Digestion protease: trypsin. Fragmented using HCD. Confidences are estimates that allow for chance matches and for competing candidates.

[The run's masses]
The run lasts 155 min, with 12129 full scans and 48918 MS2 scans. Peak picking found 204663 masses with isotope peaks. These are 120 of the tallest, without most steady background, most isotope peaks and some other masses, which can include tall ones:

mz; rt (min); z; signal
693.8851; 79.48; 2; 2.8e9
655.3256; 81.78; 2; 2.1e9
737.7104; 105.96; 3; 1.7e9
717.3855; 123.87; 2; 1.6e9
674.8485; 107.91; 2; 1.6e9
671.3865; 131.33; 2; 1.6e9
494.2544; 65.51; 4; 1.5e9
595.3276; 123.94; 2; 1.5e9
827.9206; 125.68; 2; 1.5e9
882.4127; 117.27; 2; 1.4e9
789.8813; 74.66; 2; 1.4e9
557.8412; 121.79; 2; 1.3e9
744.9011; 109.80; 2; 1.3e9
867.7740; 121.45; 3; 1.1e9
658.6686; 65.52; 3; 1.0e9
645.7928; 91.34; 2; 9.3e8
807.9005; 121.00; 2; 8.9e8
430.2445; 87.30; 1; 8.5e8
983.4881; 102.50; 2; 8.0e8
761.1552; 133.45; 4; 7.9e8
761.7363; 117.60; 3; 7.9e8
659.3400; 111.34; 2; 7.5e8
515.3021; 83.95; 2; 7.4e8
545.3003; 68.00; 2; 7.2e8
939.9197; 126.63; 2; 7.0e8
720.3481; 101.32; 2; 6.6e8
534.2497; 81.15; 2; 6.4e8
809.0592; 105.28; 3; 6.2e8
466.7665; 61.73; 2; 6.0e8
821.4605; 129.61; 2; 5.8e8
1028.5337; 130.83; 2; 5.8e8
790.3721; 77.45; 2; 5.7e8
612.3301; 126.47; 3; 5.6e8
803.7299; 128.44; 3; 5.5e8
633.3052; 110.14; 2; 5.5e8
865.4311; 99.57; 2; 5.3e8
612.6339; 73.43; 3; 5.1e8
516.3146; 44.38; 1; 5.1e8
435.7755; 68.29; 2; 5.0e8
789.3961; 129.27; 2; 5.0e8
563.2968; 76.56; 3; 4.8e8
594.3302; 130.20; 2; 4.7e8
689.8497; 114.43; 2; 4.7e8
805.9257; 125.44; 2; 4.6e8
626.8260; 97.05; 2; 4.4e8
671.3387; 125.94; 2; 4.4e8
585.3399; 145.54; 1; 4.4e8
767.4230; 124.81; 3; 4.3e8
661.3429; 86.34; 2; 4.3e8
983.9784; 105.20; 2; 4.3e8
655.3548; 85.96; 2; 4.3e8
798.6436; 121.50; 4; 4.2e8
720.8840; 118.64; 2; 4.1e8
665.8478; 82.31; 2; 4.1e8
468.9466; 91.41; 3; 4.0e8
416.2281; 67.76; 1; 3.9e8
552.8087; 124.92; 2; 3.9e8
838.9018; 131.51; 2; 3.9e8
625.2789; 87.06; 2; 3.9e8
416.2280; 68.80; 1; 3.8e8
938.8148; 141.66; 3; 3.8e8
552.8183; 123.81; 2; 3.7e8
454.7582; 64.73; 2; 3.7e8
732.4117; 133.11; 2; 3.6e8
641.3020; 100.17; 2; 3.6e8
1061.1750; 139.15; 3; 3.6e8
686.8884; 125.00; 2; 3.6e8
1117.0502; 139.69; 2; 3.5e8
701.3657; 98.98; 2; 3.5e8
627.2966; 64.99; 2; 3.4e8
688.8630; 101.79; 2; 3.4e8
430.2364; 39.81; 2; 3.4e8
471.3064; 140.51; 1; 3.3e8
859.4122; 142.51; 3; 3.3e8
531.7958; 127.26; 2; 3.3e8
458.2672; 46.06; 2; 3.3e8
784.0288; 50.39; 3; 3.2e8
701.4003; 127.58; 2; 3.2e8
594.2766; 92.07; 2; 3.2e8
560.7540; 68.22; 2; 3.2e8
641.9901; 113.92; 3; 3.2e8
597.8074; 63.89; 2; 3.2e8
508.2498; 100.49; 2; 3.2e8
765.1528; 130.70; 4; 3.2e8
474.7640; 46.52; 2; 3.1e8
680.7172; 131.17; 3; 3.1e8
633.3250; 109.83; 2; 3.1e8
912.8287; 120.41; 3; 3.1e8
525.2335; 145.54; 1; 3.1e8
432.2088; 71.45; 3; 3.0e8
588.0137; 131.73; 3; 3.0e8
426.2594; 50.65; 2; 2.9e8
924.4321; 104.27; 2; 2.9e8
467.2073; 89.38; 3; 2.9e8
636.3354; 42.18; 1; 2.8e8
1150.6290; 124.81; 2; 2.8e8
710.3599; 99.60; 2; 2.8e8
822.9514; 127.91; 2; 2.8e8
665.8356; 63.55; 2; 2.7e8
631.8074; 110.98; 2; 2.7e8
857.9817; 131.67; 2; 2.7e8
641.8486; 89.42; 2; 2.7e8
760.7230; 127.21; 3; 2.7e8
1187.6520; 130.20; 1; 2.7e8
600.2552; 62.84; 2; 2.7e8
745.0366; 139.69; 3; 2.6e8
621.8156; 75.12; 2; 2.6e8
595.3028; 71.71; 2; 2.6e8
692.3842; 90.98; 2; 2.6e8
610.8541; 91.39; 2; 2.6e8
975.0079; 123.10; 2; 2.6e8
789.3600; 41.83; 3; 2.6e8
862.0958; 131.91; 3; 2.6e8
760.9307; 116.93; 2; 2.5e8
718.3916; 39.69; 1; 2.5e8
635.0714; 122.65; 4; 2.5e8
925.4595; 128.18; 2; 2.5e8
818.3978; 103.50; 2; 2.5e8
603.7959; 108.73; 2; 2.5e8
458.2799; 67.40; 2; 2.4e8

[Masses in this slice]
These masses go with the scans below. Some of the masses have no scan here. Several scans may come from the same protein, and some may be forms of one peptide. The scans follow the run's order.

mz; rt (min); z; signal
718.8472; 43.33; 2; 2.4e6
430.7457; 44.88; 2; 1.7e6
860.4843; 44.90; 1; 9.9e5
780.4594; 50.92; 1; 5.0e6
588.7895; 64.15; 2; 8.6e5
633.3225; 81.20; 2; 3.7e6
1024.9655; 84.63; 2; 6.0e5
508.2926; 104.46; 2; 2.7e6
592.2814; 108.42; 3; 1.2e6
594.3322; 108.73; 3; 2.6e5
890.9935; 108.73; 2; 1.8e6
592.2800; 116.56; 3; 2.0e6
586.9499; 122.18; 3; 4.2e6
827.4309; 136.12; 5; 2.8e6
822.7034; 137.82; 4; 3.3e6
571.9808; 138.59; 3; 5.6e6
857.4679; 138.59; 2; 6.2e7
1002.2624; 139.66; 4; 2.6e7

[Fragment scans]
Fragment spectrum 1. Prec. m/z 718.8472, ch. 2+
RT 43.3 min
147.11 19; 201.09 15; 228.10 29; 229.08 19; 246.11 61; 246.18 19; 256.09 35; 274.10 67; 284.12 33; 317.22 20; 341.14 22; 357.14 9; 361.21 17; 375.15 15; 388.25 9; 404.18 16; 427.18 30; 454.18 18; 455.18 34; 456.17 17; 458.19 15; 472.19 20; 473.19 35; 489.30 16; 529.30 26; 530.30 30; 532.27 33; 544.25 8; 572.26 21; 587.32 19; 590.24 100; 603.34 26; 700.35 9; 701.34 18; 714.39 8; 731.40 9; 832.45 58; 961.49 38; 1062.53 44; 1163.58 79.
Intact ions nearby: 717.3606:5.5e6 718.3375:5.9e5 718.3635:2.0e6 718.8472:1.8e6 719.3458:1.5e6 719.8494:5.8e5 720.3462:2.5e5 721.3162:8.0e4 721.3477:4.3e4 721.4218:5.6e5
Assigned peaks: none
Peptide call: no peptide assigned

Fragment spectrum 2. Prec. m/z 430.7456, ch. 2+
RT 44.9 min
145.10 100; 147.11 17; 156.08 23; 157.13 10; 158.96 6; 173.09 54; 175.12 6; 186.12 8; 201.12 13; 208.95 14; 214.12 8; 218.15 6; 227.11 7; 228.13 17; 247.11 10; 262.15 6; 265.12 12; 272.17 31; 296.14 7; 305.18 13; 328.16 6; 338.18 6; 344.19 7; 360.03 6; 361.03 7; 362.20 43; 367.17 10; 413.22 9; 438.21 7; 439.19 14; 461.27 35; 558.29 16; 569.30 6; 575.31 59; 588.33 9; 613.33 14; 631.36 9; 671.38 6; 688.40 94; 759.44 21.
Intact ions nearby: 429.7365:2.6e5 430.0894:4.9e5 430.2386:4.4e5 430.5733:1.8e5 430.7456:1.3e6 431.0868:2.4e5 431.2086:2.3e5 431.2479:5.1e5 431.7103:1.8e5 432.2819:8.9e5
Assigned peaks: 147.11 (y1 +K), 218.15 (y2 +A), 305.18 (y3 +S), 362.20 (y4 +G), 461.27 (y5 +V), 575.31 (y6 +N), 688.40 (y7 +L), 759.44 (y8 +A), 173.09 (b2 +TA), 201.12 (y2-NH3), 344.19 (y4-H2O), 558.29 (y6-NH3), 145.10 (a2), 186.12 (NV-CO internal), 214.12 (NV internal), 228.13 (LN internal)
Peptide call: TALNVGSAK (confidence 99%)
Source protein: 3-dehydroquinate synthetase (aroB, Q6MHP3)

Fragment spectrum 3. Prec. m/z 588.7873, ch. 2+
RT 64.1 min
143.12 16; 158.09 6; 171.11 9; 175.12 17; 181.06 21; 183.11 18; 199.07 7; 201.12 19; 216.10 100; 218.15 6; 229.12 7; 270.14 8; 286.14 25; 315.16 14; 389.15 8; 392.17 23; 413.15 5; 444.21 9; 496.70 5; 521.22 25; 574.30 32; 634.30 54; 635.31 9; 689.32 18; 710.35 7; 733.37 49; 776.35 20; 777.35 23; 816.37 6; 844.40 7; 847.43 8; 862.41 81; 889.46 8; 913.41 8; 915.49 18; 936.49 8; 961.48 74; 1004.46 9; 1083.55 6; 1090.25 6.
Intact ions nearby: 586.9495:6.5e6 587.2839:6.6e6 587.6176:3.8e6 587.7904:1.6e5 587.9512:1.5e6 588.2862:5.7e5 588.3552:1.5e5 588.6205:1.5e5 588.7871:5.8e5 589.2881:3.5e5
Assigned peaks: 175.12 (y1 +R), 392.17 (y3 +GC[Carbamidomethyl]), 521.22 (y4 +E), 634.30 (y5 +L), 733.37 (y6 +V), 862.41 (y7 +E), 961.48 (y8 +V), 216.10 (b2 +SQ), 315.16 (b3 +V), 444.21 (b4 +E), 158.09 (y1-NH3), 844.40 (y7-H2O), 199.07 (b2-NH3), 201.12 (VE-CO internal), 229.12 (VE internal)
Peptide call: SQVEVLEGC[Carbamidomethyl]R (confidence 99%)
Source protein: NmrA-like domain-containing protein (Bd2669, Q6MJU9)
Probably mixed in: GLDLSDSPSQR (2+, m/z 587.79): 171.11 (b2), 286.14 (b3), 689.32 (y6), 776.35 (y7), 1004.46 (y9)

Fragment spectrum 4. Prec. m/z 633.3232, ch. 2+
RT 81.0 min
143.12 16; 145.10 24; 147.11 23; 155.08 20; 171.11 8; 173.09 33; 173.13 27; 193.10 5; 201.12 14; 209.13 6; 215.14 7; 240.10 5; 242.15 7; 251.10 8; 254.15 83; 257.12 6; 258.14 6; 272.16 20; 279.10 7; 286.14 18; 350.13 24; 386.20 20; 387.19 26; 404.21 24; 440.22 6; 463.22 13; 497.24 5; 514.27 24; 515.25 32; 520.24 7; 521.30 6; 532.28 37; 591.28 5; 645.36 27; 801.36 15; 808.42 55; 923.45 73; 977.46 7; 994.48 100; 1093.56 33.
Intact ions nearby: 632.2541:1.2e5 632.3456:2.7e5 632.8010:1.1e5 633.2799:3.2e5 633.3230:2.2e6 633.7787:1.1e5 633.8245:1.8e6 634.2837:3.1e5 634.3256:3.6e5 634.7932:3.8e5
Assigned peaks: 147.11 (y1 +K), 404.21 (y3 +QE), 532.28 (y4 +Q), 645.36 (y5 +I), 808.42 (y6 +Y), 923.45 (y7 +D), 994.48 (y8 +A), 1093.56 (y9 +V), 173.09 (b2 +AT), 272.16 (b3 +V), 258.14 (y2-H2O), 386.20 (y3-H2O), 387.19 (y3-NH3), 514.27 (y4-H2O), 515.25 (y4-NH3), 977.46 (y8-NH3), 155.08 (b2-H2O), 254.15 (b3-H2O), 440.22 (b5-H2O), 145.10 (a2), 143.12 (VA-CO internal), 171.11 (VA internal), 173.13 (TV-CO internal), 201.12 (TV internal), 242.15 (IQ internal), 251.10 (DY-CO internal), 257.12 (QQ internal), 279.10 (DY internal), 286.14 (VAD internal), 350.13 (ADY internal), 463.22 (ADYI internal), 520.24 (DYIQ internal)
Peptide call: ATVADYIQQEK (confidence 99%)
Source protein: NmrA-like domain-containing protein (Bd2669, Q6MJU9)

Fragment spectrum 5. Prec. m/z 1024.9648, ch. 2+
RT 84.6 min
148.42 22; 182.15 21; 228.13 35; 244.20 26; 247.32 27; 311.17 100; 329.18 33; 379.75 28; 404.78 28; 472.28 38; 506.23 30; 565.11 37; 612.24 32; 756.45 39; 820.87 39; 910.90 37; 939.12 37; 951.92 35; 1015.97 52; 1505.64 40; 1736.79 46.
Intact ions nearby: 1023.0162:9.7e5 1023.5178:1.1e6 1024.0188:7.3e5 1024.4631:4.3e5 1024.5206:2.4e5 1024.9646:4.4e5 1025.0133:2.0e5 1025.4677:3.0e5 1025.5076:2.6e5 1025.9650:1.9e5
Assigned peaks: none
Peptide call: unassigned

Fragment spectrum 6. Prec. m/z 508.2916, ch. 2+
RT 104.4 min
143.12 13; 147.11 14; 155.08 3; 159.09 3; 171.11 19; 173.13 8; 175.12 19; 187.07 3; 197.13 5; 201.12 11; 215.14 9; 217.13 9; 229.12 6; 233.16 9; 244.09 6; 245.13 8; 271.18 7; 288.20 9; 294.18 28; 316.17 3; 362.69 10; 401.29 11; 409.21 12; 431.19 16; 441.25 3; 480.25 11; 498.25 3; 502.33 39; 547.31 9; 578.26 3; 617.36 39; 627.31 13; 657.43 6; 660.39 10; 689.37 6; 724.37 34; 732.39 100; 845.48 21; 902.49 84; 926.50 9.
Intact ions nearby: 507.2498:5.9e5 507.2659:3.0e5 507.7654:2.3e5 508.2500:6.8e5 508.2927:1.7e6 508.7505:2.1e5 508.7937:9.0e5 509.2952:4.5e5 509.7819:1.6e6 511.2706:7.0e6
Assigned peaks: 175.12 (y1 +R), 288.20 (y2 +I), 401.29 (y3 +L), 502.33 (y4 +T), 617.36 (y5 +D), 732.39 (y6 +D), 845.48 (y7 +I), 902.49 (y8 +G), 171.11 (b2 +LG), 271.18 (y2-NH3), 143.12 (a2), 197.13 (TL-H2O internal), 201.12 (ID-CO internal), 215.14 (TL internal), 229.12 (ID internal)
Peptide call: LGIDDTLIR (confidence 99%)
Source protein: Cystathionine gamma-lyase (metB, Q6MGX4)

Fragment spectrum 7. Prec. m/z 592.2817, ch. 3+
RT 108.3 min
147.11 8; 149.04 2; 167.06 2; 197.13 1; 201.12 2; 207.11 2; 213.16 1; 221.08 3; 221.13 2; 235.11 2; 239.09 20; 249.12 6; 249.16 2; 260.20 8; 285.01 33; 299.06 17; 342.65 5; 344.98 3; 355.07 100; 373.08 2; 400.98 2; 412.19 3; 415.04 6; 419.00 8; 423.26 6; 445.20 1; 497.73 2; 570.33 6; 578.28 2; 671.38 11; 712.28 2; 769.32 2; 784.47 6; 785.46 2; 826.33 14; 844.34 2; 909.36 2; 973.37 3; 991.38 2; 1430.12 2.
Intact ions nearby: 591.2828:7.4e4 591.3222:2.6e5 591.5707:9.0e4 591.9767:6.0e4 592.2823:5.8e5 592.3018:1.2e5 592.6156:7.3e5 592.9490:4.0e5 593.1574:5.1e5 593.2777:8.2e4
Assigned peaks: 147.11 (y1 +K), 260.20 (y2 +I), 423.26 (y3 +Y), 570.33 (y4 +F), 671.38 (y5 +T), 784.47 (y6 +I), 844.34 (b8), 991.38 (b9 +M[Oxidation]), 712.28 (b6-H2O), 769.32 (b7-H2O), 826.33 (b8-H2O), 973.37 (b9-H2O), 412.19 (TFY internal)
Peptide call: EQMHGFGGM[Oxidation]ITFYIK (confidence 99%)
Source protein: Cystathionine gamma-lyase (metB, Q6MGX4)

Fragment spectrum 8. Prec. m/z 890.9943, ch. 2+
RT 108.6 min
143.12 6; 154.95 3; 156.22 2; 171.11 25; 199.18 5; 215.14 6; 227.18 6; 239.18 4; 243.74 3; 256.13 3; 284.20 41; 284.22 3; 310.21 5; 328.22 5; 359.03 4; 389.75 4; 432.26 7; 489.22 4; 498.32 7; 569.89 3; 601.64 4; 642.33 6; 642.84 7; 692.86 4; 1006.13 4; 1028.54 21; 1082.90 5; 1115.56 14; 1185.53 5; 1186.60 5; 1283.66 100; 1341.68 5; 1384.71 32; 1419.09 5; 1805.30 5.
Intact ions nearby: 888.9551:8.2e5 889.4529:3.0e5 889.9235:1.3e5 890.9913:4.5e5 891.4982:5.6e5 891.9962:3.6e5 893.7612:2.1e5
Assigned peaks: 432.26 (y4), 1028.54 (y9), 1115.56 (y10 +S), 1186.60 (y11 +A), 1283.66 (y12 +P), 642.33 (y12++), 1384.71 (y13 +T), 692.86 (y13++), 171.11 (b2 +AV), 284.20 (b3 +L), 498.32 (b5 +IT), 143.12 (a2), 199.18 (LI-CO internal), 215.14 (IT internal), 227.18 (LI internal), 256.13 (PAS internal), 310.21 (LIT-H2O internal), 328.22 (LIT internal), 642.84 (y12++ 13C)
Peptide call: AVLITPASPQELETGVR (confidence 99%)
Source protein: NmrA-like domain-containing protein (Bd2669, Q6MJU9)

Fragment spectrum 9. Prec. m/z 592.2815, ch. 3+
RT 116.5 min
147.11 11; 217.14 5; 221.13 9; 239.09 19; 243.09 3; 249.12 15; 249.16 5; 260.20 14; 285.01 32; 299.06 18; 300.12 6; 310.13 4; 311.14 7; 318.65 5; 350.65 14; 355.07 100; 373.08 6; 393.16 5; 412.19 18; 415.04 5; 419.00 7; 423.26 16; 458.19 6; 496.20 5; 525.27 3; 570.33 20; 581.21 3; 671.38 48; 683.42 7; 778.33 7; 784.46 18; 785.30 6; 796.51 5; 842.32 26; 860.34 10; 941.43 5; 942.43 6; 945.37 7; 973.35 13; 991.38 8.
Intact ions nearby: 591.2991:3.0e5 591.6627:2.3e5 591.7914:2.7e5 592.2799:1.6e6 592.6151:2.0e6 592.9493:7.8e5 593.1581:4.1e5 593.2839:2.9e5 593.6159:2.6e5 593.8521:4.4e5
The same precursor as scan 7, but 8 min later. A modification may sit on another residue here, which would move the fragments between the two sites. The peaks in common include that scan's b9, y1, y2, y3, y4, y5 and y6.
Assigned peaks: 147.11 (y1 +K), 260.20 (y2 +I), 423.26 (y3 +Y), 570.33 (y4 +F), 671.38 (y5 +T), 784.46 (y6 +I), 300.12 (b5++), 860.34 (b8 +FGG), 991.38 (b9 +M), 581.21 (b5-H2O), 785.30 (b7-H2O), 393.16 (b7-H2O++), 842.32 (b8-H2O), 412.19 (TFY internal), 525.27 (ITFY internal)
Peptide call: EQM[Oxidation]HGFGGMITFYIK (confidence 99%)
Source protein: Cystathionine gamma-lyase (metB, Q6MGX4)

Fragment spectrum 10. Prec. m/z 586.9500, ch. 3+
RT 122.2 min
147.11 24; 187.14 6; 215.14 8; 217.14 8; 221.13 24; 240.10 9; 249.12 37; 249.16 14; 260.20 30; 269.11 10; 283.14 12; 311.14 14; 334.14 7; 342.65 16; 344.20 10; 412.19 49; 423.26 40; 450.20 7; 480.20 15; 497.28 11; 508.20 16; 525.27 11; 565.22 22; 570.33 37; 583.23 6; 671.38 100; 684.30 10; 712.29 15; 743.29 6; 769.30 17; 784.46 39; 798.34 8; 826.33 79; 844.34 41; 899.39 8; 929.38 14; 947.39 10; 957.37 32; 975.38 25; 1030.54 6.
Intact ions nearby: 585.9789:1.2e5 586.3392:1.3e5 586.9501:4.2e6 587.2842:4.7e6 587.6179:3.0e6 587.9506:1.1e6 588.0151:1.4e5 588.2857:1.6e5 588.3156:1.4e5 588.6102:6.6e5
Compared with scan 9, this peptide measures about 15.99 Da lighter. The peaks in common include that scan's y1, y2, y3, y4, y5 and y6. Shifted by that mass: that scan's b8 to 844.34, b9 to 975.38.
Assigned peaks: 147.11 (y1 +K), 260.20 (y2 +I), 423.26 (y3 +Y), 570.33 (y4 +F), 671.38 (y5 +T), 784.46 (y6 +I), 583.23 (b5), 844.34 (b8 +FGG), 975.38 (b9 +M), 240.10 (b2-H2O), 508.20 (b4-H2O), 565.22 (b5-H2O), 712.29 (b6-H2O), 769.30 (b7-H2O), 826.33 (b8-H2O), 957.37 (b9-H2O), 947.39 (a9), 187.14 (IT-CO internal), 215.14 (IT internal), 221.13 (TF-CO internal), 249.12 (TF internal), 269.11 (MH internal), 283.14 (FY-CO internal), 311.14 (FY internal), 412.19 (TFY internal), 525.27 (ITFY internal)
Peptide call: EQMHGFGGMITFYIK (confidence 99%)
Source protein: Cystathionine gamma-lyase (metB, Q6MGX4)

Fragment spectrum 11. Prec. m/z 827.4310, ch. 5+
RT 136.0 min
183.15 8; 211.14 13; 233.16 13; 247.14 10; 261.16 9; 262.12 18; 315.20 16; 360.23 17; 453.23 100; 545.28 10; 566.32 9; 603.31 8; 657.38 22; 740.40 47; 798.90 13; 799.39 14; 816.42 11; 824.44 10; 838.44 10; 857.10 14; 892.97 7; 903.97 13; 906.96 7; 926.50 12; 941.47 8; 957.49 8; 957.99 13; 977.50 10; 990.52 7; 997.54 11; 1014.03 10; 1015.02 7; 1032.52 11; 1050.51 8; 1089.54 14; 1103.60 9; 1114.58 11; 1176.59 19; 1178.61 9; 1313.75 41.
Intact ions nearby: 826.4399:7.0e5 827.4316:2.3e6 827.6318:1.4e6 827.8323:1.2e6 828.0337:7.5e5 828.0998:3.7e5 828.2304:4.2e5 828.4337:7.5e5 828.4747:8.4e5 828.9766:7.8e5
Assigned peaks: 740.40 (y6), 926.50 (y8 +SV), 997.54 (y9 +A), 824.44 (y15++), 892.97 (y16++ +H), 957.49 (y17++ +E), 1014.03 (y18++ +I), 1178.61 (y21++ +ESL), 857.10 (y24+++ +GGV), 990.52 (y28+++), 261.16 (b2 +FL), 603.31 (b5 +ENV), 816.42 (b7 +NV), 1050.51 (b9 +FS), 799.39 (b7-NH3), 1032.52 (b9-H2O), 233.16 (a2), 957.99 (y17++ 13C)
Peptide call: FLENVNVFSLAESLGGVESLIEHPAIMTHASVPPENRK with an M+1 precursor (confidence 90%)
Source protein: Cystathionine gamma-lyase (metB, Q6MGX4)

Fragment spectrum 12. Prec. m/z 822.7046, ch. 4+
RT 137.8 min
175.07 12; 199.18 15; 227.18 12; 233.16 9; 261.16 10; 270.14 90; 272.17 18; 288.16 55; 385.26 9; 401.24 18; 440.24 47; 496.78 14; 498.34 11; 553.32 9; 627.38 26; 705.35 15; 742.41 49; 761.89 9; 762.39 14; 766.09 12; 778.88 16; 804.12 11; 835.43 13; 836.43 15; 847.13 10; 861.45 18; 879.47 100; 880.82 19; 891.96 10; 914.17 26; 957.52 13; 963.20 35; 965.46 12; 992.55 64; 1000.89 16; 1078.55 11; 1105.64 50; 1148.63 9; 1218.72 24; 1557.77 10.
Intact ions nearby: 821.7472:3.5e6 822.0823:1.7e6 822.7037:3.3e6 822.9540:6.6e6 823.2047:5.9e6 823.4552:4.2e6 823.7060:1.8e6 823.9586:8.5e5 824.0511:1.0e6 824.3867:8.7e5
Assigned peaks: 272.17 (y2 +PR), 385.26 (y3 +L), 498.34 (y4 +I), 627.38 (y5 +E), 742.41 (y6 +D), 879.47 (y7 +H), 440.24 (y7++), 992.55 (y8 +I), 496.78 (y8++), 1105.64 (y9 +L), 553.32 (y9++), 1218.72 (y10 +L), 766.09 (y20+++), 914.17 (y24+++), 963.20 (y25+++ +F), 1000.89 (y26+++ +L), 175.07 (b2 +SS), 288.16 (b3 +L), 401.24 (b4 +L), 1148.63 (b21++), 270.14 (b3-H2O), 199.18 (LL-CO internal), 227.18 (LL internal), 233.16 (LF-CO internal), 261.16 (LF internal)
Peptide call: SSLLFTTELPRPADLGEELLLIHDEILPR (confidence 99%)
Source protein: 3-dehydroquinate synthetase (aroB, Q6MHP3)

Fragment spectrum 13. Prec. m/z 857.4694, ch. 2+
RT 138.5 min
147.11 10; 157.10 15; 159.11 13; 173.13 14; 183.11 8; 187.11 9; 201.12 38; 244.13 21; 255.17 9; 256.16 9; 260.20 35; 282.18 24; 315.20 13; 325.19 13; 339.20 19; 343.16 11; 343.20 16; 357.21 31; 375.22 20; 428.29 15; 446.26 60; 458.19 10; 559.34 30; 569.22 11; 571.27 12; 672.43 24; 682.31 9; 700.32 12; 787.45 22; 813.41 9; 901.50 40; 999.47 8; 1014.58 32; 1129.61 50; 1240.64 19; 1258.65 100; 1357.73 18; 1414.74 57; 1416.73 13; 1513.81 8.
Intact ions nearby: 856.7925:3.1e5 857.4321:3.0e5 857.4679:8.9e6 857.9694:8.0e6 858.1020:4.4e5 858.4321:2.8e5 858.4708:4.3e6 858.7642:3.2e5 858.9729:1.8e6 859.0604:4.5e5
Assigned peaks: 147.11 (y1 +K), 260.20 (y2 +L), 375.22 (y3 +D), 446.26 (y4 +A), 559.34 (y5 +I), 672.43 (y6 +L), 787.45 (y7 +D), 901.50 (y8 +N), 1014.58 (y9 +L), 1129.61 (y10 +D), 1258.65 (y11 +E), 1357.73 (y12 +V), 1414.74 (y13 +G), 1513.81 (y14 +V), 201.12 (b2 +LS), 357.21 (b4 +VG), 1240.64 (y11-H2O), 183.11 (b2-H2O), 282.18 (b3-H2O), 339.20 (b4-H2O), 173.13 (a2), 157.10 (VG internal), 159.11 (SV-CO internal), 187.11 (SV internal), 244.13 (SVG internal), 256.16 (VGV internal), 343.16 (DLN internal), 343.20 (SVGV internal), 458.19 (DLND internal)
Peptide call: LSVGVEDLNDLIADLK (confidence 99%)
Source protein: Cystathionine gamma-lyase (metB, Q6MGX4)

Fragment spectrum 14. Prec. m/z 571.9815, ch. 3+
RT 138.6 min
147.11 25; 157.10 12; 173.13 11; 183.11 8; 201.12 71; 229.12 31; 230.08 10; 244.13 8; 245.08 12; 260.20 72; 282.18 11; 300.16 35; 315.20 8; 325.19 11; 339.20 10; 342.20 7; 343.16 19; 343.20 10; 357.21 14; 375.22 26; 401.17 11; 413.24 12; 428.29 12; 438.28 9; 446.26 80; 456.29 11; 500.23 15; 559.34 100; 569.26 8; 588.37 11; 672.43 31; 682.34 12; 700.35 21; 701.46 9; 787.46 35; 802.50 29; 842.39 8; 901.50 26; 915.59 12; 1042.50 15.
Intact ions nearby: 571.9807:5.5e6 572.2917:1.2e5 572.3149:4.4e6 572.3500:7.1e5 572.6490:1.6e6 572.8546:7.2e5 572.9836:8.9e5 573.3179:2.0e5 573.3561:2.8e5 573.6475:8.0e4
Same neutral mass as scan 13, in a different charge state and at about the same time. Shared peaks include that scan's y1, y2, y3, y4, y5, y6, y7 and y8.
Assigned peaks: 147.11 (y1 +K), 260.20 (y2 +L), 375.22 (y3 +D), 446.26 (y4 +A), 559.34 (y5 +I), 672.43 (y6 +L), 787.46 (y7 +D), 901.50 (y8 +N), 201.12 (b2 +LS), 357.21 (b4 +VG), 700.35 (b7 +VED), 1042.50 (b10 +LND), 183.11 (b2-H2O), 282.18 (b3-H2O), 339.20 (b4-H2O), 682.34 (b7-H2O), 173.13 (a2), 157.10 (VG internal), 230.08 (ND internal), 244.13 (SVG internal), 245.08 (ED internal), 300.16 (IAD internal), 343.16 (DLN internal), 343.20 (SVGV internal), 401.17 (GVED internal), 413.24 (DLIA internal)
Peptide call: LSVGVEDLNDLIADLK (confidence 99%)
Source protein: Cystathionine gamma-lyase (metB, Q6MGX4)
Probably mixed in: DLITILQSIK (2+, m/z 572.35): 229.12 (b2), 342.20 (b3), 588.37 (y5), 701.46 (y6), 802.50 (y7), 915.59 (y8)

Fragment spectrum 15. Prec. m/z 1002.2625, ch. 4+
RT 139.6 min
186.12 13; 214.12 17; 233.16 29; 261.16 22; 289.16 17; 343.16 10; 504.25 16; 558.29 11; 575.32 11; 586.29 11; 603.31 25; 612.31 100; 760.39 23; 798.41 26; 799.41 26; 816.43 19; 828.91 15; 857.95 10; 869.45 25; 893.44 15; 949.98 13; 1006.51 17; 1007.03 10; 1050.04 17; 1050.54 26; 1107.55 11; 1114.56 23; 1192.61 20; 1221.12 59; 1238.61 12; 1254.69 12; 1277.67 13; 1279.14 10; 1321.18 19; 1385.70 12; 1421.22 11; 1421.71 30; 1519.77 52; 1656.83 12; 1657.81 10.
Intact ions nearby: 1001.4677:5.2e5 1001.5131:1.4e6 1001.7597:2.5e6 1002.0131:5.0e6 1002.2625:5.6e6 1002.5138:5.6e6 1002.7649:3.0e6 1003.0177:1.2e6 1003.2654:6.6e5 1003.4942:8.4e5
Assigned peaks: 289.16 (y2 +NR), 612.31 (y5 +PPE), 798.41 (y7 +SV), 869.45 (y8 +A), 1006.51 (y9 +H), 1107.55 (y10 +T), 1238.61 (y11 +M), 1519.77 (y14 +PAI), 760.39 (y14++), 1656.83 (y15 +H), 828.91 (y15++), 893.44 (y16++ +E), 949.98 (y17++ +I), 1050.04 (y19++ +SL), 1114.56 (y20++ +E), 1192.61 (y22++ +GV), 1221.12 (y23++ +G), 1277.67 (y24++ +L), 1321.18 (y25++ +S), 1385.70 (y26++ +E), 1421.22 (y27++ +A), 261.16 (b2 +FL), 504.25 (b4 +EN), 603.31 (b5 +V), 816.43 (b7 +NV), 1050.54 (b9 +FS), 586.29 (b5-NH3), 799.41 (b7-NH3), 233.16 (a2), 575.32 (a5), 186.12 (NV-CO internal), 214.12 (NV internal), 343.16 (ENV internal), 1421.71 (y27++ 13C)
Peptide call: FLENVNVFSLAESLGGVESLIEHPAIMTHASVPPENR with an M+2 precursor (confidence 99%)
Source protein: Cystathionine gamma-lyase (metB, Q6MGX4)

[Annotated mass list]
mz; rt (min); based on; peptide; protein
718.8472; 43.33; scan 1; unlabelled; -
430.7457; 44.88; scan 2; TALNVGSAK; aroB
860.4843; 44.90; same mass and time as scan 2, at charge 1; TALNVGSAK; aroB
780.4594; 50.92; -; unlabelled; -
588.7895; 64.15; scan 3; SQVEVLEGC[Carbamidomethyl]R; NmrA-like domain-containing protein (Q6MJU9)
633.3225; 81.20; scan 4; ATVADYIQQEK; NmrA-like domain-containing protein (Q6MJU9)
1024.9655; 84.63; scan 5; unlabelled; -
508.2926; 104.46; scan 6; LGIDDTLIR; metB
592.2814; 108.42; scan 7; EQMHGFGGM[Oxidation]ITFYIK; metB
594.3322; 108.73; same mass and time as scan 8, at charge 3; AVLITPASPQELETGVR; NmrA-like domain-containing protein (Q6MJU9)
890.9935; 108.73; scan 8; AVLITPASPQELETGVR; NmrA-like domain-containing protein (Q6MJU9)
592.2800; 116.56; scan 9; EQM[Oxidation]HGFGGMITFYIK; metB
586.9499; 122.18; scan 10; EQMHGFGGMITFYIK; metB
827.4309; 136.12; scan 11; FLENVNVFSLAESLGGVESLIEHPAIMTHASVPPENRK with an M+1 precursor; metB
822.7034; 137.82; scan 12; SSLLFTTELPRPADLGEELLLIHDEILPR; aroB
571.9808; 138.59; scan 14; LSVGVEDLNDLIADLK; metB
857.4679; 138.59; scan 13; LSVGVEDLNDLIADLK; metB
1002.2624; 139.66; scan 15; FLENVNVFSLAESLGGVESLIEHPAIMTHASVPPENR with an M+2 precursor; metB

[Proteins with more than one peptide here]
- Scans 2 and 12: 2 peptides of 3-dehydroquinate synthetase (aroB, Q6MHP3). These scans cover residues 4-32 and 127-135 of its 189 residues.
- Scans 3, 4 and 8: 3 peptides of NmrA-like domain-containing protein (Bd2669, Q6MJU9). These scans cover residues 24-33, 61-77 and 249-259 of its 284 residues.
- Scans 6, 7, 9, 10, 11, 13, 14 and 15: 5 peptides of Cystathionine gamma-lyase (metB, Q6MGX4). These scans cover residues 295-309, 318-355 and 357-381 of its 387 residues.